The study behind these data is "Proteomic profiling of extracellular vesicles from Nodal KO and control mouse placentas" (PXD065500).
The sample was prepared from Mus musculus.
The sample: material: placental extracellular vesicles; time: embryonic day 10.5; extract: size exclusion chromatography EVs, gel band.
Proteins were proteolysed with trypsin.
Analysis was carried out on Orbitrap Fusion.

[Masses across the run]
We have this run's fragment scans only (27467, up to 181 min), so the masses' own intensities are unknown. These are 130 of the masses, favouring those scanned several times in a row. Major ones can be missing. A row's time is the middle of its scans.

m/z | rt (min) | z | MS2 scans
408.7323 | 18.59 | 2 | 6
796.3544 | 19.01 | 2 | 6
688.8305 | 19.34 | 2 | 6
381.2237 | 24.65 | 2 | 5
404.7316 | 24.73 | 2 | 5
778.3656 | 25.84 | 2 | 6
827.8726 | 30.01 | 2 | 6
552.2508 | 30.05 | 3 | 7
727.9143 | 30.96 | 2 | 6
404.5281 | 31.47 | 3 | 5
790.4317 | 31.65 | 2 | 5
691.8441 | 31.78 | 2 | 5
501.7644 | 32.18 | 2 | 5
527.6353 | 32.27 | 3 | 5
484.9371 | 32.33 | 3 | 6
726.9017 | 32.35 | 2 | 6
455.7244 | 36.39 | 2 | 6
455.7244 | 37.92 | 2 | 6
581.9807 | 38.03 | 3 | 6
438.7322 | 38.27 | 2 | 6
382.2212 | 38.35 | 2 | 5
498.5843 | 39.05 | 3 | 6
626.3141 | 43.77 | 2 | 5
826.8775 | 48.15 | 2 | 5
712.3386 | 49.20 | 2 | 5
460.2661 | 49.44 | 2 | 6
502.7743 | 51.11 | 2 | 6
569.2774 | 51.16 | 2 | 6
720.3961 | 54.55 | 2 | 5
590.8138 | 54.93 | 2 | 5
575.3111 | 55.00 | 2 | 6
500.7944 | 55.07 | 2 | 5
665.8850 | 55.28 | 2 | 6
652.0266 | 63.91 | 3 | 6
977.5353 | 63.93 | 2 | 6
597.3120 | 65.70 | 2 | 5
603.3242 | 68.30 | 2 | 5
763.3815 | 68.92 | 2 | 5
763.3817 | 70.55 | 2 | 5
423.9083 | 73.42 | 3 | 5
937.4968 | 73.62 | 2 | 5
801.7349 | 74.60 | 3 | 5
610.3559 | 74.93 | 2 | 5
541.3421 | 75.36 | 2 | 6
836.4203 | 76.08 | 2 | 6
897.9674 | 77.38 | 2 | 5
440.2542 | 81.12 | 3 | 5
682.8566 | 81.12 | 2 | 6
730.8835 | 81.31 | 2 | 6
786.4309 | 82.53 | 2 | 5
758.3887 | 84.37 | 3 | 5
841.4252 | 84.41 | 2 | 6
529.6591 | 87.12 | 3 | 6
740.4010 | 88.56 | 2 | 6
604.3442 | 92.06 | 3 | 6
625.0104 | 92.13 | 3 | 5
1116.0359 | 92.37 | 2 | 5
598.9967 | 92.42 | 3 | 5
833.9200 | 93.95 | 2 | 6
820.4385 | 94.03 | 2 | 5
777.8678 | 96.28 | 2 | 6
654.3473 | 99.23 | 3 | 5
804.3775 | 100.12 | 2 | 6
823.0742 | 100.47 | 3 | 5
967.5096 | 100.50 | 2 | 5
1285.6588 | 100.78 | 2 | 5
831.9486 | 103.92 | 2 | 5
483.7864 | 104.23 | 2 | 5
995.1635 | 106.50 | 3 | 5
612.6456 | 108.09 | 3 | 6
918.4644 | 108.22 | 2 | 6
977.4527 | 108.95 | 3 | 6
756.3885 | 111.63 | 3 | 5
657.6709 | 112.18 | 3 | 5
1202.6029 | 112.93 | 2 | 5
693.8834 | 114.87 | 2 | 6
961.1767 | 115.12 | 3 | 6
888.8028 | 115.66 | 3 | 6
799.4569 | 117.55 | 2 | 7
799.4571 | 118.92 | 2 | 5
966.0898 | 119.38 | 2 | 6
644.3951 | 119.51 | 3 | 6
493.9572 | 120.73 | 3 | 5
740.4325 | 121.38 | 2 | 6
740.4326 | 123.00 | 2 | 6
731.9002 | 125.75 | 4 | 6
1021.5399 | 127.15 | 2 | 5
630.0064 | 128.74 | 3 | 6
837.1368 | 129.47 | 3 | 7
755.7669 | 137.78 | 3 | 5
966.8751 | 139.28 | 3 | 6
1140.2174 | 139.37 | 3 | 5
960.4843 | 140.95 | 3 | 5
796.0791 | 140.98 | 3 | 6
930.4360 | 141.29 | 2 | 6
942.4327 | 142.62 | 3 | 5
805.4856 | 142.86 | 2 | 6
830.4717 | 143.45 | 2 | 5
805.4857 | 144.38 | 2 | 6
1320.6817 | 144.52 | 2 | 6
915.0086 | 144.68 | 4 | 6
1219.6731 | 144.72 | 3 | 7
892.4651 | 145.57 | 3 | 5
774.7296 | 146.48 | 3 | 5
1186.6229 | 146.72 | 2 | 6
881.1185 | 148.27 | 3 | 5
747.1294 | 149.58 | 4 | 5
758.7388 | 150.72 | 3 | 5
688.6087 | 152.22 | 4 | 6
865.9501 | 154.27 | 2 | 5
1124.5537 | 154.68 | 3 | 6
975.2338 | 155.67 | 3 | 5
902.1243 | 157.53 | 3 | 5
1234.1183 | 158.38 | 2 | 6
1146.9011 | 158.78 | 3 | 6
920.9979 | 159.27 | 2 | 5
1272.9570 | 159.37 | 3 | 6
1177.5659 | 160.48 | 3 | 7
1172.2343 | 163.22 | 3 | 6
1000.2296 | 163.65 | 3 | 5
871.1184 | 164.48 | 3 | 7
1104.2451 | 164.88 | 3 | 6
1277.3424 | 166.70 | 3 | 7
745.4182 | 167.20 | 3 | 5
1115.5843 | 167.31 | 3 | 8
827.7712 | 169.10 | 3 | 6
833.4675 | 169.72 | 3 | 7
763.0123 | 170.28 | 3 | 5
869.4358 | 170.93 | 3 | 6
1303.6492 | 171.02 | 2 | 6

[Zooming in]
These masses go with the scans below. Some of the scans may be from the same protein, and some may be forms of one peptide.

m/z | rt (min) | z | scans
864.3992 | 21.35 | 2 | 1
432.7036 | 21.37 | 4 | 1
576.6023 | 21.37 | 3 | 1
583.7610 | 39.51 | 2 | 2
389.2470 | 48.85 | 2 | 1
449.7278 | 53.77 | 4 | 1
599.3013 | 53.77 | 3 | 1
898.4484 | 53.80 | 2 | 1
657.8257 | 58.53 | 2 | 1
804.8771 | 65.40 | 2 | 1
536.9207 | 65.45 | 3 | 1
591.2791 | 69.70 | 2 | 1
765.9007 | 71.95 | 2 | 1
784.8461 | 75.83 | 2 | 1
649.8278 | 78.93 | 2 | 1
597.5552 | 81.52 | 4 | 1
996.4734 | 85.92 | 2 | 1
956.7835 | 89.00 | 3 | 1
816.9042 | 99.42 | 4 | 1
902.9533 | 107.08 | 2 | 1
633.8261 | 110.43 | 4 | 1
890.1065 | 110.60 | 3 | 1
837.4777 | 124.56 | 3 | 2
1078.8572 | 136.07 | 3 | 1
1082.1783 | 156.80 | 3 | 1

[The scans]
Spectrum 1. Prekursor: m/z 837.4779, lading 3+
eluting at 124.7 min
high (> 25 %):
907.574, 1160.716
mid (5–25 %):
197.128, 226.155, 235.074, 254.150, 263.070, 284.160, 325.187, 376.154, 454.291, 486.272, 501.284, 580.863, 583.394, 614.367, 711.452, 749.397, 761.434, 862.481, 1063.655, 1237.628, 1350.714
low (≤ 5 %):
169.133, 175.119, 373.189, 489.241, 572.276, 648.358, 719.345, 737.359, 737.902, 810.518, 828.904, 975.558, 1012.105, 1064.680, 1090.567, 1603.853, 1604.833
Possible peptides: {"TC[+58.0055]LITFKPGAFIPGVPVQPVVLR": "90%"}
Ions assigned: 175.119 -> y1, 583.394 -> y5, 711.452 -> y6, 810.518 -> y7, 907.574 -> y8, 454.291 -> y8++, 1063.655 -> y10, 1160.716 -> y11, 580.863 -> y11++, 263.070 -> b2, 376.154 -> b3, 489.241 -> b4, 737.359 -> b6, 1090.567 -> b10, 1237.628 -> b11, 1350.714 -> b12, 1603.853 -> b15, 572.276 -> b5-H2O, 719.345 -> b6-H2O, 235.074 -> a2, 169.133 -> int(VP-CO), 197.128 -> int(VP), 226.155 -> int(KP), 254.150 -> int(PGV), 325.187 -> int(PVQ), 373.189 -> int(PGAF), 486.272 -> int(PGAFI), 1604.833 -> b15 M+1

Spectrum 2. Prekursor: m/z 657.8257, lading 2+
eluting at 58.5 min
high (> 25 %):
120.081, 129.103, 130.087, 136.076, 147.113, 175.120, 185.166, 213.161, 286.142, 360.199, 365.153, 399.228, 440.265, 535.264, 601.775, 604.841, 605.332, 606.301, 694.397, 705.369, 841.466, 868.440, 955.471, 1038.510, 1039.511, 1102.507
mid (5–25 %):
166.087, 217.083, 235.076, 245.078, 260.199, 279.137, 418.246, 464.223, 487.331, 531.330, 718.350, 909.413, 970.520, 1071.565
Possible peptides: {"LVM[+15.9949]SYVAAVC[+58.0055]GK": "90%"}
Ions assigned: 147.113 -> y1, 365.153 -> y3, 464.223 -> y4, 535.264 -> y5, 606.301 -> y6, 705.369 -> y7, 868.440 -> y8, 955.471 -> y9, 1102.507 -> y10, 213.161 -> b2, 360.199 -> b3, 129.103 -> y1-H2O, 130.087 -> y1-NH3, 1038.510 -> y10-CH4SO, 185.166 -> a2, 235.076 -> int(M[+15.9949]S), 136.076 -> imm. Y, 1039.511 -> y10-CH4SO M+1

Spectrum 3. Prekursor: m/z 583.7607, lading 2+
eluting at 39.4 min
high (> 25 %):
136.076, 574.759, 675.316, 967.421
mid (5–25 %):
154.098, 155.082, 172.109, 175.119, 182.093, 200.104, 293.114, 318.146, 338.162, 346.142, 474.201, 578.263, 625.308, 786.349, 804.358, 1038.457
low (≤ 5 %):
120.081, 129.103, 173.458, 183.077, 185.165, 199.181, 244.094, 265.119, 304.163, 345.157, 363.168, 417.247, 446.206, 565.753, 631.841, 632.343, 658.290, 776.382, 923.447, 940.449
Possible peptides: {"QAYEPC[+58.0055]LER": "90%"}
Ions assigned: 175.119 -> y1, 304.163 -> y2, 417.247 -> y3, 578.263 -> y4, 675.316 -> y5, 338.162 -> y5++, 804.358 -> y6, 967.421 -> y7, 1038.457 -> y8, 200.104 -> b2, 363.168 -> b3, 658.290 -> y5-NH3, 786.349 -> y6-H2O, 182.093 -> b2-H2O, 183.077 -> b2-NH3, 345.157 -> b3-H2O, 346.142 -> b3-NH3, 474.201 -> b4-H2O, 172.109 -> a2, 574.759 -> parent-H2O++, 265.119 -> int(YE-CO), 293.114 -> int(YE), 136.076 -> imm. Y

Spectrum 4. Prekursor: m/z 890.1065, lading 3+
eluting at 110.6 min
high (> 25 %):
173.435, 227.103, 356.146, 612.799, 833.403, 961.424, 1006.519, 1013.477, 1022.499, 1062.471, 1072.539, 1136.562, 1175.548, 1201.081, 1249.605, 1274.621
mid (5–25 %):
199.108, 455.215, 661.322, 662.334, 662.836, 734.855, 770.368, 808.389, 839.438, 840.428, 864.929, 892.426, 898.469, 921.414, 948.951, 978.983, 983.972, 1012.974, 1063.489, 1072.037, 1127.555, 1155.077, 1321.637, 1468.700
Possible peptides: {"VAPEEVSEVIFGHVLTAGC[+58.0055]GQNPTR": "90%"}
Ions assigned: 961.424 -> y9, 1062.471 -> y10, 1175.548 -> y11, 1274.621 -> y12, 1468.700 -> y14, 734.855 -> y14++, 808.389 -> y15++, 864.929 -> y16++, 978.983 -> y18++, 1022.499 -> y19++, 1072.037 -> y20++, 1136.562 -> y21++, 1201.081 -> y22++, 1249.605 -> y23++, 833.403 -> y23+++, 1127.555 -> y21-H2O++, 199.108 -> int(PT), 227.103 -> int(PE), 356.146 -> int(PEE), 455.215 -> int(PEEV), 1063.489 -> y10 M+1, 1072.539 -> y20++ M+1

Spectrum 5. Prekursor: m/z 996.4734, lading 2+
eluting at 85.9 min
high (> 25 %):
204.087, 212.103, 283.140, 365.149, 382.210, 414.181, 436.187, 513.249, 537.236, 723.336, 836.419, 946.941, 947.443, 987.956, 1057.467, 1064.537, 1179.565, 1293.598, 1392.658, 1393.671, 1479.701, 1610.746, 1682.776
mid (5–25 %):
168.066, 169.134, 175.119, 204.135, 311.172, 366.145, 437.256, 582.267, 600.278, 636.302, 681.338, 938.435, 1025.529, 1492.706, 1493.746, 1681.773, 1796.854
Possible peptides: {"VPNAMSVNDEVLSVTAC[+58.0055]GK": "90%"}
Ions assigned: 204.135 -> y2, 365.149 -> y3, 436.187 -> y4, 537.236 -> y5, 636.302 -> y6, 723.336 -> y7, 836.419 -> y8, 1064.537 -> y10, 1179.565 -> y11, 1293.598 -> y12, 1392.658 -> y13, 1479.701 -> y14, 1610.746 -> y15, 1681.773 -> y16, 946.941 -> y18++, 311.172 -> b3, 382.210 -> b4, 513.249 -> b5, 600.278 -> b6, 1057.467 -> b10, 938.435 -> y18-NH3++, 582.267 -> b6-H2O, 681.338 -> b7-H2O, 169.134 -> a2, 987.956 -> parent-NH3++, 212.103 -> int(PN), 283.140 -> int(PNA), 414.181 -> int(PNAM), 366.145 -> y3 M+1, 947.443 -> y18++ M+1, 1393.671 -> y13 M+1, 1682.776 -> y16 M+1

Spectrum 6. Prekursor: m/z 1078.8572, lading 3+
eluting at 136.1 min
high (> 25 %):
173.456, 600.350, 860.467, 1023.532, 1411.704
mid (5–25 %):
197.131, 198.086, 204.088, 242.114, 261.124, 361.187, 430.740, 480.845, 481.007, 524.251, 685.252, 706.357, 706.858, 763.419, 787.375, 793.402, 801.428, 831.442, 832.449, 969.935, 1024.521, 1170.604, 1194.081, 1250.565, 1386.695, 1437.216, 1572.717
Possible peptides: {"GGSFQLLQGGQALEYLC[+58.0055]PSGFYPYPVQTR": "90%"}
Ions assigned: 600.350 -> y5, 763.419 -> y6, 860.467 -> y7, 430.740 -> y7++, 1023.532 -> y8, 1170.604 -> y9, 1411.704 -> y12, 706.357 -> y12++, 1572.717 -> y13, 831.442 -> b8, 1386.695 -> b14, 1194.081 -> y21-NH3++, 197.131 -> int(PV), 242.114 -> int(PSG), 261.124 -> int(YP), 706.858 -> y12++ M+1, 1024.521 -> y8 M+1

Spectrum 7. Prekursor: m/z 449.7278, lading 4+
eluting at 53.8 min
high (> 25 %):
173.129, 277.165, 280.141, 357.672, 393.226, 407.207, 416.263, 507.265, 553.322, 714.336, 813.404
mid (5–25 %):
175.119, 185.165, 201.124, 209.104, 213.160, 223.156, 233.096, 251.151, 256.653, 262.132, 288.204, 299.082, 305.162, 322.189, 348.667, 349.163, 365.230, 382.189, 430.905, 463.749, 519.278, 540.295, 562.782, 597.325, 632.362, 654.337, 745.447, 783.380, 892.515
Possible peptides: {"AAHIFNESLVC[+58.0055]HQIR": "90%"}
Ions assigned: 175.119 -> y1, 288.204 -> y2, 416.263 -> y3, 553.322 -> y4, 277.165 -> y4++, 714.336 -> y5, 357.672 -> y5++, 813.404 -> y6, 407.207 -> y6++, 463.749 -> y7++, 507.265 -> y8++, 280.141 -> b3, 393.226 -> b4, 540.295 -> b5, 654.337 -> b6, 783.380 -> b7, 349.163 -> y5-NH3++, 562.782 -> y9-H2O++, 262.132 -> b3-H2O, 365.230 -> a4, 173.129 -> int(SL-CO), 185.165 -> int(LV-CO), 201.124 -> int(SL), 209.104 -> int(AH), 213.160 -> int(LV), 223.156 -> int(HI-CO), 251.151 -> int(HI), 299.082 -> int(C[+58.0055]H), 322.189 -> int(AHI)

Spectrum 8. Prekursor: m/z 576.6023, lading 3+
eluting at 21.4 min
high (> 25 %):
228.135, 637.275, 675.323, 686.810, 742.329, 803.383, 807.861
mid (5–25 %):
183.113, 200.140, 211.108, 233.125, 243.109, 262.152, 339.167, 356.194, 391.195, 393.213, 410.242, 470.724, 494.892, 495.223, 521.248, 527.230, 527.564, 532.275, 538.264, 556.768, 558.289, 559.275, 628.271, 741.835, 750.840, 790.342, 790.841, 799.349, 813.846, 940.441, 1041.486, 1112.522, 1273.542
Possible peptides: {"LNQVC[+58.0055]ATHQHFESR": "90%"}
Ions assigned: 262.152 -> y2, 391.195 -> y3, 538.264 -> y4, 675.323 -> y5, 803.383 -> y6, 940.441 -> y7, 470.724 -> y7++, 1041.486 -> y8, 521.248 -> y8++, 1112.522 -> y9, 556.768 -> y9++, 1273.542 -> y10, 637.275 -> y10++, 686.810 -> y11++, 750.840 -> y12++, 807.861 -> y13++, 228.135 -> b2, 356.194 -> b3, 628.271 -> y10-H2O++, 741.835 -> y12-H2O++, 742.329 -> y12-NH3++, 799.349 -> y13-NH3++, 211.108 -> b2-NH3, 339.167 -> b3-NH3, 200.140 -> a2, 243.109 -> int(NQ)

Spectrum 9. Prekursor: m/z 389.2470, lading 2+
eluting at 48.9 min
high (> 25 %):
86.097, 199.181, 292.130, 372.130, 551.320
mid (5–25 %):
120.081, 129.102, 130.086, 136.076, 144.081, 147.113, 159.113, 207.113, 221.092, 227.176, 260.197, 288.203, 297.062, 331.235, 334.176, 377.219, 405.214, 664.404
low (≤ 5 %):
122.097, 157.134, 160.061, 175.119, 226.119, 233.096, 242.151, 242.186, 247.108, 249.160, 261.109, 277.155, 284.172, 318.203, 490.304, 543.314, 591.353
Possible peptides: {"LLYGAIK": "99%"}
Ions assigned: 147.113 -> y1, 260.197 -> y2, 331.235 -> y3, 551.320 -> y5, 664.404 -> y6, 227.176 -> b2, 129.102 -> y1-H2O, 130.086 -> y1-NH3, 242.186 -> y2-H2O, 199.181 -> a2, 221.092 -> int(YG), 242.151 -> int(GAI), 249.160 -> int(LY-CO), 277.155 -> int(LY), 292.130 -> int(YGA), 334.176 -> int(LYG), 405.214 -> int(LYGA), 86.097 -> imm. L/I, 136.076 -> imm. Y

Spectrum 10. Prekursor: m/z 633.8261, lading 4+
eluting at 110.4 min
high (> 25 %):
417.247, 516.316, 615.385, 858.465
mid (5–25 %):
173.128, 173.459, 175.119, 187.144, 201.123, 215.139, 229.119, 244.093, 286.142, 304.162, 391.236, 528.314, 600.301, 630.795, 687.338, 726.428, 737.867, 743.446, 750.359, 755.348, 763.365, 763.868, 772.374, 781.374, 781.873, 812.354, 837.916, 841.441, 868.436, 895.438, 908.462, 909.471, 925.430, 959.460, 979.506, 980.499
Possible peptides: {"DKNELKEIC[+58.0055]ELTSIDQVVLER": "90%"}
Ions assigned: 175.119 -> y1, 304.162 -> y2, 417.247 -> y3, 516.316 -> y4, 615.385 -> y5, 743.446 -> y6, 858.465 -> y7, 600.301 -> b5, 630.795 -> b10++, 687.338 -> b11++, 737.867 -> b12++, 781.374 -> b13++, 837.916 -> b14++, 895.438 -> b15++, 959.460 -> b16++, 726.428 -> y6-NH3, 841.441 -> y7-NH3, 772.374 -> b13-H2O++, 173.128 -> int(SI-CO), 187.144 -> int(LT-CO), 201.123 -> int(SI), 215.139 -> int(LT), 229.119 -> int(ID), 244.093 -> int(NE), 781.873 -> b13++ M+1

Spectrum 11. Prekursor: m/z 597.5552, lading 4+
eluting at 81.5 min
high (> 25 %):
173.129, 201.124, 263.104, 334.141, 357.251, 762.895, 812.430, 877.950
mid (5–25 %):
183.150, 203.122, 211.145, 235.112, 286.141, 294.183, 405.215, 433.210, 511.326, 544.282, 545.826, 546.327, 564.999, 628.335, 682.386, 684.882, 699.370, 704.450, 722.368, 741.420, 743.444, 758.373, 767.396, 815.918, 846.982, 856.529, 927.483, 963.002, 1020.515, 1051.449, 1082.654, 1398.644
Possible peptides: {"TVFDAVMVC[+58.0055]SGHHIQPHLPLK": "90%"}
Ions assigned: 357.251 -> y3, 704.450 -> y6, 1082.654 -> y9, 682.386 -> y12++, 762.895 -> y13++, 812.430 -> y14++, 877.950 -> y15++, 927.483 -> y16++, 963.002 -> y17++, 1020.515 -> y18++, 201.124 -> b2, 173.129 -> a2, 183.150 -> int(LP-CO), 211.145 -> int(LP), 235.112 -> int(FD-CO), 263.104 -> int(FD), 286.141 -> int(DAV), 334.141 -> int(FDA), 433.210 -> int(VFDA)

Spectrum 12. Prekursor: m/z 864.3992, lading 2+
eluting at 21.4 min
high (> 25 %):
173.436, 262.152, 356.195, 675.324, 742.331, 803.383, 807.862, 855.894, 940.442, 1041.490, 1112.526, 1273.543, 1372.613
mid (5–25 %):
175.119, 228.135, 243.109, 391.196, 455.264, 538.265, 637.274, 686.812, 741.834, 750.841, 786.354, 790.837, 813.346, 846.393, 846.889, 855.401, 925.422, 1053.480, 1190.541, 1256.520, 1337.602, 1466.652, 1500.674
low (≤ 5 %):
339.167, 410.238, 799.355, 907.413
The same neutral mass as scan 8, in a different charge state and at about the same time. Shared peaks include that scan's y7, y8, y9, y10, y10++, y11++, y12++ and y13++.
Possible peptides: {"LNQVC[+58.0055]ATHQHFESR": "90%"}
Ions assigned: 175.119 -> y1, 262.152 -> y2, 391.196 -> y3, 538.265 -> y4, 675.324 -> y5, 803.383 -> y6, 940.442 -> y7, 1041.490 -> y8, 1112.526 -> y9, 1273.543 -> y10, 637.274 -> y10++, 1372.613 -> y11, 686.812 -> y11++, 1500.674 -> y12, 750.841 -> y12++, 807.862 -> y13++, 228.135 -> b2, 356.195 -> b3, 455.264 -> b4, 925.422 -> b8, 1053.480 -> b9, 1190.541 -> b10, 1337.602 -> b11, 1466.652 -> b12, 786.354 -> y6-NH3, 1256.520 -> y10-NH3, 741.834 -> y12-H2O++, 742.331 -> y12-NH3++, 799.355 -> y13-NH3++, 339.167 -> b3-NH3, 907.413 -> b8-H2O, 855.401 -> parent-H2O++, 855.894 -> parent-NH3++, 243.109 -> int(NQ)

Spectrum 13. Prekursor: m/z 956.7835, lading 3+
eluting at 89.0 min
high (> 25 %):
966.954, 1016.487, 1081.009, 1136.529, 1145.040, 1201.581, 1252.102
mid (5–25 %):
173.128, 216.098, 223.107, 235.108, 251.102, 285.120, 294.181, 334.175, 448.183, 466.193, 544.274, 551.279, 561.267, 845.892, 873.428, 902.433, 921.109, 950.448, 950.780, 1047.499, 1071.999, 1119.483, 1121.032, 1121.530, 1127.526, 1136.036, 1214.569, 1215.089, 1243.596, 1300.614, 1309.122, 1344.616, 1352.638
Possible peptides: no confident match

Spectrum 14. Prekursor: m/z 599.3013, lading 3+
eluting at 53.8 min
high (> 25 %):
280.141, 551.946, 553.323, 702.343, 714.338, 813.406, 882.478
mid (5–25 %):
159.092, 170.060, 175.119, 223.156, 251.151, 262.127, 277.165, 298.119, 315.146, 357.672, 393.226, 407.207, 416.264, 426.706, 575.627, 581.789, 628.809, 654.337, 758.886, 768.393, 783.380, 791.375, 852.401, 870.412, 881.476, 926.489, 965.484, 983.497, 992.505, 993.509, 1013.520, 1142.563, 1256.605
The same neutral mass as scan 7, at another charge and at about the same time. The peaks in common include scan 7's y1, y3, y4, y4++, y5, y5++, y6 and y6++.
Possible peptides: {"AAHIFNESLVC[+58.0055]HQIR": "90%"}
Ions assigned: 175.119 -> y1, 416.264 -> y3, 553.323 -> y4, 277.165 -> y4++, 714.338 -> y5, 357.672 -> y5++, 813.406 -> y6, 407.207 -> y6++, 926.489 -> y7, 1013.520 -> y8, 1142.563 -> y9, 1256.605 -> y10, 628.809 -> y10++, 702.343 -> y11++, 758.886 -> y12++, 551.946 -> y13+++, 575.627 -> y14+++, 280.141 -> b3, 393.226 -> b4, 654.337 -> b6, 783.380 -> b7, 870.412 -> b8, 983.497 -> b9, 262.127 -> b3-H2O, 852.401 -> b8-H2O, 426.706 -> b8-H2O++, 965.484 -> b9-H2O, 223.156 -> int(HI-CO), 251.151 -> int(HI)

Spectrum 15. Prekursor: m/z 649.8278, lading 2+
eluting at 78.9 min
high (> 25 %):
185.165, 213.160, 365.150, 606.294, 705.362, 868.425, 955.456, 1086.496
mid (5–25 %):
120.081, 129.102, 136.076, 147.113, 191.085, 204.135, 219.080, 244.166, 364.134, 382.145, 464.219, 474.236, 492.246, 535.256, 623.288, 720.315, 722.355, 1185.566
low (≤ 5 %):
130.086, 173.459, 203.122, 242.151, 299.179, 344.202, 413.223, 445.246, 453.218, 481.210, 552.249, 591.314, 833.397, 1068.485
Relative to scan 2, this peptide measures about 16.00 Da lighter. The peaks in common include scan 2's y1, y3, y4, y5, y6, y7, y8 and y9. Shifted by that mass: scan 2's b3 to 344.202, y10 to 1086.496.
Possible peptides: {"LVMSYVAAVC[+58.0055]GK": "90%"}
Ions assigned: 147.113 -> y1, 204.135 -> y2, 365.150 -> y3, 464.219 -> y4, 535.256 -> y5, 606.294 -> y6, 705.362 -> y7, 868.425 -> y8, 955.456 -> y9, 1086.496 -> y10, 1185.566 -> y11, 213.160 -> b2, 344.202 -> b3, 129.102 -> y1-H2O, 130.086 -> y1-NH3, 1068.485 -> y10-H2O, 413.223 -> b4-H2O, 185.165 -> a2, 191.085 -> int(MS-CO), 219.080 -> int(MS), 242.151 -> int(VAA), 364.134 -> int(MSY-H2O), 382.145 -> int(MSY), 481.210 -> int(VMSY), 136.076 -> imm. Y

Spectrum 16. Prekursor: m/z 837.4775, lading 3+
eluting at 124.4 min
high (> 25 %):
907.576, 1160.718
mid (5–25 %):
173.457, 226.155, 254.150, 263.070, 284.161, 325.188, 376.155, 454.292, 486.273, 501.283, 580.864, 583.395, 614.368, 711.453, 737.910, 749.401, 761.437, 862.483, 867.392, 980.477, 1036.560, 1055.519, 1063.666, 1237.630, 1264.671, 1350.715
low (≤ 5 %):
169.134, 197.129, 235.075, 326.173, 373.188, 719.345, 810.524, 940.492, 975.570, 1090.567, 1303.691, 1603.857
The same precursor as scan 1 and at about the same time. Recurring here: scan 1's y5, y6, y7, y8, y8++, y10, y11 and y11++.
Possible peptides: {"TC[+58.0055]LITFKPGAFIPGVPVQPVVLR": "90%"}
Ions assigned: 583.395 -> y5, 711.453 -> y6, 810.524 -> y7, 907.576 -> y8, 454.292 -> y8++, 1063.666 -> y10, 1160.718 -> y11, 580.864 -> y11++, 263.070 -> b2, 376.155 -> b3, 1090.567 -> b10, 1237.630 -> b11, 1350.715 -> b12, 1603.857 -> b15, 719.345 -> b6-H2O, 235.075 -> a2, 169.134 -> int(VP-CO), 197.129 -> int(VP), 226.155 -> int(KP), 254.150 -> int(PGV), 325.188 -> int(PVQ), 373.188 -> int(PGAF), 486.273 -> int(PGAFI)

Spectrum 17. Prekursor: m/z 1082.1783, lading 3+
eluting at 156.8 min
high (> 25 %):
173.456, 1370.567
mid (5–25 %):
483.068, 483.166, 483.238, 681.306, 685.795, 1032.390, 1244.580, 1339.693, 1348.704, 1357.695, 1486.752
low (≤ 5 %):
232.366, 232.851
Possible peptides: {"LFTSPDEQGLGVLEQFLPLQMEEYGC[+58.0055]SR": "60%", "something unlisted": "40%"}
Ions assigned: 1032.390 -> y8, 1370.567 -> y11, 685.795 -> y11++, 1244.580 -> b12, 1357.695 -> b13, 1486.752 -> b14, 1339.693 -> b13-H2O

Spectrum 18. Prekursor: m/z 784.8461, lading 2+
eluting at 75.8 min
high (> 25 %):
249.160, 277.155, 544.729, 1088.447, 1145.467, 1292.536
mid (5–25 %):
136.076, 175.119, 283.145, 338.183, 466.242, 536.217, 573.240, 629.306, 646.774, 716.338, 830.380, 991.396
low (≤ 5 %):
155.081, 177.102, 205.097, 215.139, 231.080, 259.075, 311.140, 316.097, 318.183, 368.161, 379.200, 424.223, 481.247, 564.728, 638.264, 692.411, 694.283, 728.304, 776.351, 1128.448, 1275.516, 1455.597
Possible peptides: {"LYFGPC[+58.0055]NSYQYR": "90%"}
Ions assigned: 175.119 -> y1, 338.183 -> y2, 466.242 -> y3, 629.306 -> y4, 716.338 -> y5, 830.380 -> y6, 991.396 -> y7, 1088.447 -> y8, 544.729 -> y8++, 1145.467 -> y9, 573.240 -> y9++, 1292.536 -> y10, 646.774 -> y10++, 1455.597 -> y11, 728.304 -> y11++, 277.155 -> b2, 424.223 -> b3, 481.247 -> b4, 536.217 -> y8-NH3++, 1128.448 -> y9-NH3, 564.728 -> y9-NH3++, 1275.516 -> y10-NH3, 638.264 -> y10-NH3++, 249.160 -> a2, 155.081 -> int(GP), 177.102 -> int(FG-CO), 205.097 -> int(FG), 231.080 -> int(PC[+58.0055]-CO), 259.075 -> int(PC[+58.0055]), 283.145 -> int(YF-CO), 311.140 -> int(YF), 316.097 -> int(GPC[+58.0055]), 368.161 -> int(YFG), 136.076 -> imm. Y

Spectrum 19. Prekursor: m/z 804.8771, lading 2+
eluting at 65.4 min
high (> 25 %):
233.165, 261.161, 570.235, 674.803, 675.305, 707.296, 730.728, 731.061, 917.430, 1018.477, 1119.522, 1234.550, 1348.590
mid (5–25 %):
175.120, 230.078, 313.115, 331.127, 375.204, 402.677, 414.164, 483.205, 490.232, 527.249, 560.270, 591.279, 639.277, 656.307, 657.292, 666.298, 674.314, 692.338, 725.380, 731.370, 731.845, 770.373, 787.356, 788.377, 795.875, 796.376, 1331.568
Possible peptides: {"FLNDTTLPHSC[+58.0055]FR": "90%"}
Ions assigned: 175.120 -> y1, 483.205 -> y3, 570.235 -> y4, 707.296 -> y5, 402.677 -> y6++, 917.430 -> y7, 1018.477 -> y8, 1119.522 -> y9, 560.270 -> y9++, 1234.550 -> y10, 1348.590 -> y11, 674.803 -> y11++, 261.161 -> b2, 375.204 -> b3, 490.232 -> b4, 591.279 -> b5, 1331.568 -> y11-NH3, 666.298 -> y11-NH3++, 674.314 -> b6-H2O, 675.305 -> b6-NH3, 788.377 -> b7-NH3, 233.165 -> a2, 795.875 -> parent-H2O++, 796.376 -> parent-NH3++, 230.078 -> int(ND), 313.115 -> int(NDT-H2O), 331.127 -> int(NDT)

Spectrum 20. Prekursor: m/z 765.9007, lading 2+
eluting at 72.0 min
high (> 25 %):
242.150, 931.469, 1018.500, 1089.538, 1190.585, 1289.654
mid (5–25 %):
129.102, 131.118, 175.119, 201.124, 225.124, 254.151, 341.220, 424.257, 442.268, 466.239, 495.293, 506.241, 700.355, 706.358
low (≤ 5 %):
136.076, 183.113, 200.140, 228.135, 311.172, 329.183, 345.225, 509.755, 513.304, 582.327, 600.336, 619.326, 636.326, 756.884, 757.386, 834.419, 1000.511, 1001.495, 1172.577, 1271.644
Possible peptides: {"LQVTASPQSLC[+58.0055]GLR": "90%"}
Ions assigned: 175.119 -> y1, 345.225 -> y3, 506.241 -> y4, 619.326 -> y5, 706.358 -> y6, 834.419 -> y7, 931.469 -> y8, 466.239 -> y8++, 1018.500 -> y9, 509.755 -> y9++, 1089.538 -> y10, 1190.585 -> y11, 1289.654 -> y12, 242.150 -> b2, 341.220 -> b3, 442.268 -> b4, 513.304 -> b5, 600.336 -> b6, 1172.577 -> y11-H2O, 1271.644 -> y12-H2O, 636.326 -> y12-H2O++, 700.355 -> y13-H2O++, 225.124 -> b2-NH3, 424.257 -> b4-H2O, 495.293 -> b5-H2O, 582.327 -> b6-H2O, 757.386 -> parent-NH3++, 183.113 -> int(VT-H2O), 200.140 -> int(QV-CO), 201.124 -> int(VT), 228.135 -> int(QV), 311.172 -> int(QVT-H2O), 329.183 -> int(QVT)

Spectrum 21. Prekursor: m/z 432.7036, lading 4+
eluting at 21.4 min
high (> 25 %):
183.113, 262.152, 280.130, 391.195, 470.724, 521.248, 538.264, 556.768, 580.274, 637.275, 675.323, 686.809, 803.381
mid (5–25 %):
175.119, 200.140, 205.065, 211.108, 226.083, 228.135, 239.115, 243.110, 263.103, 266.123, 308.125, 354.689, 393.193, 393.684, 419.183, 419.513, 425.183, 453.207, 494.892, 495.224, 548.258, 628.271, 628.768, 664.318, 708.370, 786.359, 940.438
Same neutral mass as scan 8, in a different charge state and at about the same time. The peaks in common include that scan's y5, y6, y7, y7++, y8++, y9++, y10++ and y11++.
Possible peptides: {"LNQVC[+58.0055]ATHQHFESR": "90%"}
Ions assigned: 175.119 -> y1, 262.152 -> y2, 391.195 -> y3, 538.264 -> y4, 675.323 -> y5, 803.381 -> y6, 940.438 -> y7, 470.724 -> y7++, 521.248 -> y8++, 556.768 -> y9++, 637.275 -> y10++, 425.183 -> y10+++, 686.809 -> y11++, 228.135 -> b2, 786.359 -> y6-NH3, 393.193 -> y6-H2O++, 393.684 -> y6-NH3++, 548.258 -> y9-NH3++, 628.271 -> y10-H2O++, 211.108 -> b2-NH3, 200.140 -> a2, 239.115 -> int(TH), 243.110 -> int(NQ), 266.123 -> int(HQ), 628.768 -> y10-H2O++ M+1

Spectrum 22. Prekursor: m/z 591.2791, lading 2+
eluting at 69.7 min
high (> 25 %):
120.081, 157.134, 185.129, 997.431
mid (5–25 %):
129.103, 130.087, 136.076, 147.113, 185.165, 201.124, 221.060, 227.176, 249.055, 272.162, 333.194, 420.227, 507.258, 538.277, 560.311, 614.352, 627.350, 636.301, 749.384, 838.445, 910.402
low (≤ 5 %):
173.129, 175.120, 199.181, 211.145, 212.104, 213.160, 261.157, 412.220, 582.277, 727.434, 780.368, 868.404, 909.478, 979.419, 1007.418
Possible peptides: {"ALSC[+58.0055]LESSWK": "90%"}
Ions assigned: 147.113 -> y1, 333.194 -> y2, 420.227 -> y3, 507.258 -> y4, 636.301 -> y5, 749.384 -> y6, 910.402 -> y7, 997.431 -> y8, 185.129 -> b2, 272.162 -> b3, 129.103 -> y1-H2O, 130.087 -> y1-NH3, 979.419 -> y8-H2O, 157.134 -> a2, 582.277 -> parent-H2O++, 173.129 -> int(LS-CO), 201.124 -> int(LS), 221.060 -> int(SC[+58.0055]-CO), 249.055 -> int(SC[+58.0055])

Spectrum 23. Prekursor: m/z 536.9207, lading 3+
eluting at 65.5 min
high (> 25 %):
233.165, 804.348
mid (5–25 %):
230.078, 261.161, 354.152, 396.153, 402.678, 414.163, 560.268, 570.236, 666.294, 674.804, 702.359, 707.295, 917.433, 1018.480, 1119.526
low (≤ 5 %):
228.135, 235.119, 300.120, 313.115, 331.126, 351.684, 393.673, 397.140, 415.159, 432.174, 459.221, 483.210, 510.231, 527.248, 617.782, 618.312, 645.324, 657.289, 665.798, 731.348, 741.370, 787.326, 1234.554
The same neutral mass as scan 19, in a different charge state and at about the same time. The peaks in common include that scan's y5, y6++, y7, y8, y9, y9++, y10 and y11++.
Possible peptides: {"FLNDTTLPHSC[+58.0055]FR": "90%"}
Ions assigned: 570.236 -> y4, 707.295 -> y5, 354.152 -> y5++, 804.348 -> y6, 402.678 -> y6++, 917.433 -> y7, 459.221 -> y7++, 1018.480 -> y8, 1119.526 -> y9, 560.268 -> y9++, 1234.554 -> y10, 617.782 -> y10++, 674.804 -> y11++, 731.348 -> y12++, 261.161 -> b2, 787.326 -> y6-NH3, 393.673 -> y6-H2O++, 665.798 -> y11-H2O++, 666.294 -> y11-NH3++, 233.165 -> a2, 228.135 -> int(LN), 230.078 -> int(ND), 235.119 -> int(PH), 313.115 -> int(NDT-H2O), 331.126 -> int(NDT), 432.174 -> int(NDTT)

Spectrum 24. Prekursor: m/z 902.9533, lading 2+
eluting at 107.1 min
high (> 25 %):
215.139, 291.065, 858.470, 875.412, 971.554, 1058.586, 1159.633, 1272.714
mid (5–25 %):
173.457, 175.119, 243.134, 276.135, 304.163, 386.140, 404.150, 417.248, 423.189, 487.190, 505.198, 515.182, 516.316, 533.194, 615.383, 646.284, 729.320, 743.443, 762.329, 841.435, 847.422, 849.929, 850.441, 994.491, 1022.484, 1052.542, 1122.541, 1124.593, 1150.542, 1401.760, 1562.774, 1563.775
Compared with scan 10, this peptide measures about 727.38 Da lighter. Shared peaks include scan 10's y1, y2, y3, y4, y5, y6 and y7.
Possible peptides: {"EIC[+58.0055]ELTSIDQVVLER": "90%"}
Ions assigned: 175.119 -> y1, 304.163 -> y2, 417.248 -> y3, 516.316 -> y4, 615.383 -> y5, 743.443 -> y6, 858.470 -> y7, 971.554 -> y8, 1058.586 -> y9, 1159.633 -> y10, 1272.714 -> y11, 1401.760 -> y12, 1562.774 -> y13, 243.134 -> b2, 404.150 -> b3, 533.194 -> b4, 841.435 -> y7-NH3, 386.140 -> b3-H2O, 515.182 -> b4-H2O, 729.320 -> b6-H2O, 215.139 -> a2, 505.198 -> a4, 291.065 -> int(C[+58.0055]E), 1563.775 -> y13 M+1

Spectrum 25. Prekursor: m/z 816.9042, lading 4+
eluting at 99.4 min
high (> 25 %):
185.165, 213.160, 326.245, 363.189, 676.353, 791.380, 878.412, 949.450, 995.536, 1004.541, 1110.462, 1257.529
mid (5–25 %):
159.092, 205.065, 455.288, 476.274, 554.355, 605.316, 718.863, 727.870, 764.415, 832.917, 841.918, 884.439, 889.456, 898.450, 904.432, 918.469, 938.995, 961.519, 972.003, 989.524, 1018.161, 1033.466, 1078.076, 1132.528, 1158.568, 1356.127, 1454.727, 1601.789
Possible peptides: {"VLIVEPEGIKQEHTFSSLFC[+58.0055]ASDAEISEK": "90%"}
Ions assigned: 363.189 -> y3, 476.274 -> y4, 605.316 -> y5, 676.353 -> y6, 791.380 -> y7, 878.412 -> y8, 949.450 -> y9, 1110.462 -> y10, 1257.529 -> y11, 1356.127 -> y24++, 904.432 -> y24+++, 1018.161 -> y27+++, 213.160 -> b2, 326.245 -> b3, 554.355 -> b5, 1004.541 -> b18++, 1078.076 -> b19++, 938.995 -> b17-H2O++, 995.536 -> b18-H2O++, 185.165 -> a2, 455.288 -> int(LIVE)

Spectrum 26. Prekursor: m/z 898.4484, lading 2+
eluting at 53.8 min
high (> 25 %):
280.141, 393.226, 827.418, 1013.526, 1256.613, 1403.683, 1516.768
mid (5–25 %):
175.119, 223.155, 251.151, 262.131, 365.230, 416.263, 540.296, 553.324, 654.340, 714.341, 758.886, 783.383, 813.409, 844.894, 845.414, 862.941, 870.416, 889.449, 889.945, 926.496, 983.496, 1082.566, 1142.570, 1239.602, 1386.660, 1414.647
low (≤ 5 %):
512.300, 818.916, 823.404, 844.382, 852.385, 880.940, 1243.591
The same neutral mass as scan 7, at another charge and at about the same time. The peaks in common include that scan's b5, b6, b7, y1, y3, y4, y5 and y6.
Possible peptides: {"AAHIFNESLVC[+58.0055]HQIR": "90%"}
Ions assigned: 175.119 -> y1, 416.263 -> y3, 553.324 -> y4, 714.341 -> y5, 813.409 -> y6, 926.496 -> y7, 1013.526 -> y8, 1142.570 -> y9, 1256.613 -> y10, 1403.683 -> y11, 1516.768 -> y12, 758.886 -> y12++, 827.418 -> y13++, 862.941 -> y14++, 280.141 -> b3, 393.226 -> b4, 540.296 -> b5, 654.340 -> b6, 783.383 -> b7, 870.416 -> b8, 983.496 -> b9, 1082.566 -> b10, 1243.591 -> b11, 1386.660 -> y11-NH3, 262.131 -> b3-H2O, 365.230 -> a4, 512.300 -> a5, 889.449 -> parent-H2O++, 889.945 -> parent-NH3++, 223.155 -> int(HI-CO), 251.151 -> int(HI)

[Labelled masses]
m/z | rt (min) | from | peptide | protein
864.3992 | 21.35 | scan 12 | LNQVC[+58.0055]ATHQHFESR | Myo1b
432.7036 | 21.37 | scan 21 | LNQVC[+58.0055]ATHQHFESR | Myo1b
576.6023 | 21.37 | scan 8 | LNQVC[+58.0055]ATHQHFESR | Myo1b
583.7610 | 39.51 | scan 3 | QAYEPC[+58.0055]LER | Myo1b
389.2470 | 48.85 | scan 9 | LLYGAIK | Fmo2
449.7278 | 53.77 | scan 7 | AAHIFNESLVC[+58.0055]HQIR | Myo1b
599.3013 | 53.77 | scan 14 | AAHIFNESLVC[+58.0055]HQIR | Myo1b
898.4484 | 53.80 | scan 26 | AAHIFNESLVC[+58.0055]HQIR | Myo1b
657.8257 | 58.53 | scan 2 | LVM[+15.9949]SYVAAVC[+58.0055]GK | Myo1b (or a close relative)
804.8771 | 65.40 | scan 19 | FLNDTTLPHSC[+58.0055]FR | Myo1b
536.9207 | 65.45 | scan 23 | FLNDTTLPHSC[+58.0055]FR | Myo1b
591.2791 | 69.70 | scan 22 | ALSC[+58.0055]LESSWK | Mug1 (or a close relative)
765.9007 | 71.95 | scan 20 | LQVTASPQSLC[+58.0055]GLR | Mug1 (or a close relative)
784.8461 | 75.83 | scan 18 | LYFGPC[+58.0055]NSYQYR | Fmo2
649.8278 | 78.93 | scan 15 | LVMSYVAAVC[+58.0055]GK | Myo1b (or a close relative)
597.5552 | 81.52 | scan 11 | TVFDAVMVC[+58.0055]SGHHIQPHLPLK | Fmo2
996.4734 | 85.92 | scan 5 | VPNAMSVNDEVLSVTAC[+58.0055]GK | Mug1
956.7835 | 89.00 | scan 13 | unknown | -
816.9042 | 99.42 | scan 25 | VLIVEPEGIKQEHTFSSLFC[+58.0055]ASDAEISEK | Mug1
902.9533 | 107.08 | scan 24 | EIC[+58.0055]ELTSIDQVVLER | Myo1b
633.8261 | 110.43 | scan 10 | DKNELKEIC[+58.0055]ELTSIDQVVLER | Myo1b
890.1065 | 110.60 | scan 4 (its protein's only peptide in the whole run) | VAPEEVSEVIFGHVLTAGC[+58.0055]GQNPTR | Acat2 (rests on one peptide)
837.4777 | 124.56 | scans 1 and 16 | TC[+58.0055]LITFKPGAFIPGVPVQPVVLR | Lpcat1
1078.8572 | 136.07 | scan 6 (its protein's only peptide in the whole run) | GGSFQLLQGGQALEYLC[+58.0055]PSGFYPYPVQTR | Cfb (rests on one peptide)
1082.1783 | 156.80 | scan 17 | LFTSPDEQGLGVLEQFLPLQMEEYGC[+58.0055]SR (uncertain) | Cemip2, if the peptide is right

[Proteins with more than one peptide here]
- Scans 2, 3, 7, 8, 10, 12, 14, 15, 19, 21, 23, 24 and 26: 7 peptides of Unconventional myosin-Ib (Myo1b, P46735). These scans cover residues 120-131, 302-322, 479-492, 499-511, 603-617 and 636-644 of its 1107 residues. 1 of the peptides could also come from a close relative.
- Scans 5, 20, 22 and 25: 4 peptides of Murinoglobulin-1 (Mug1, P28665). These scans cover residues 235-253, 577-590, 904-932 and 1126-1135 of its 1476 residues. 2 of the peptides could also come from a close relative.
- Scans 9, 11 and 18: 3 peptides of Dimethylaniline monooxygenase [N-oxide-forming] 2 (Fmo2, Q8K2I3). These scans cover residues 138-158, 292-298 and 463-474 of its 535 residues.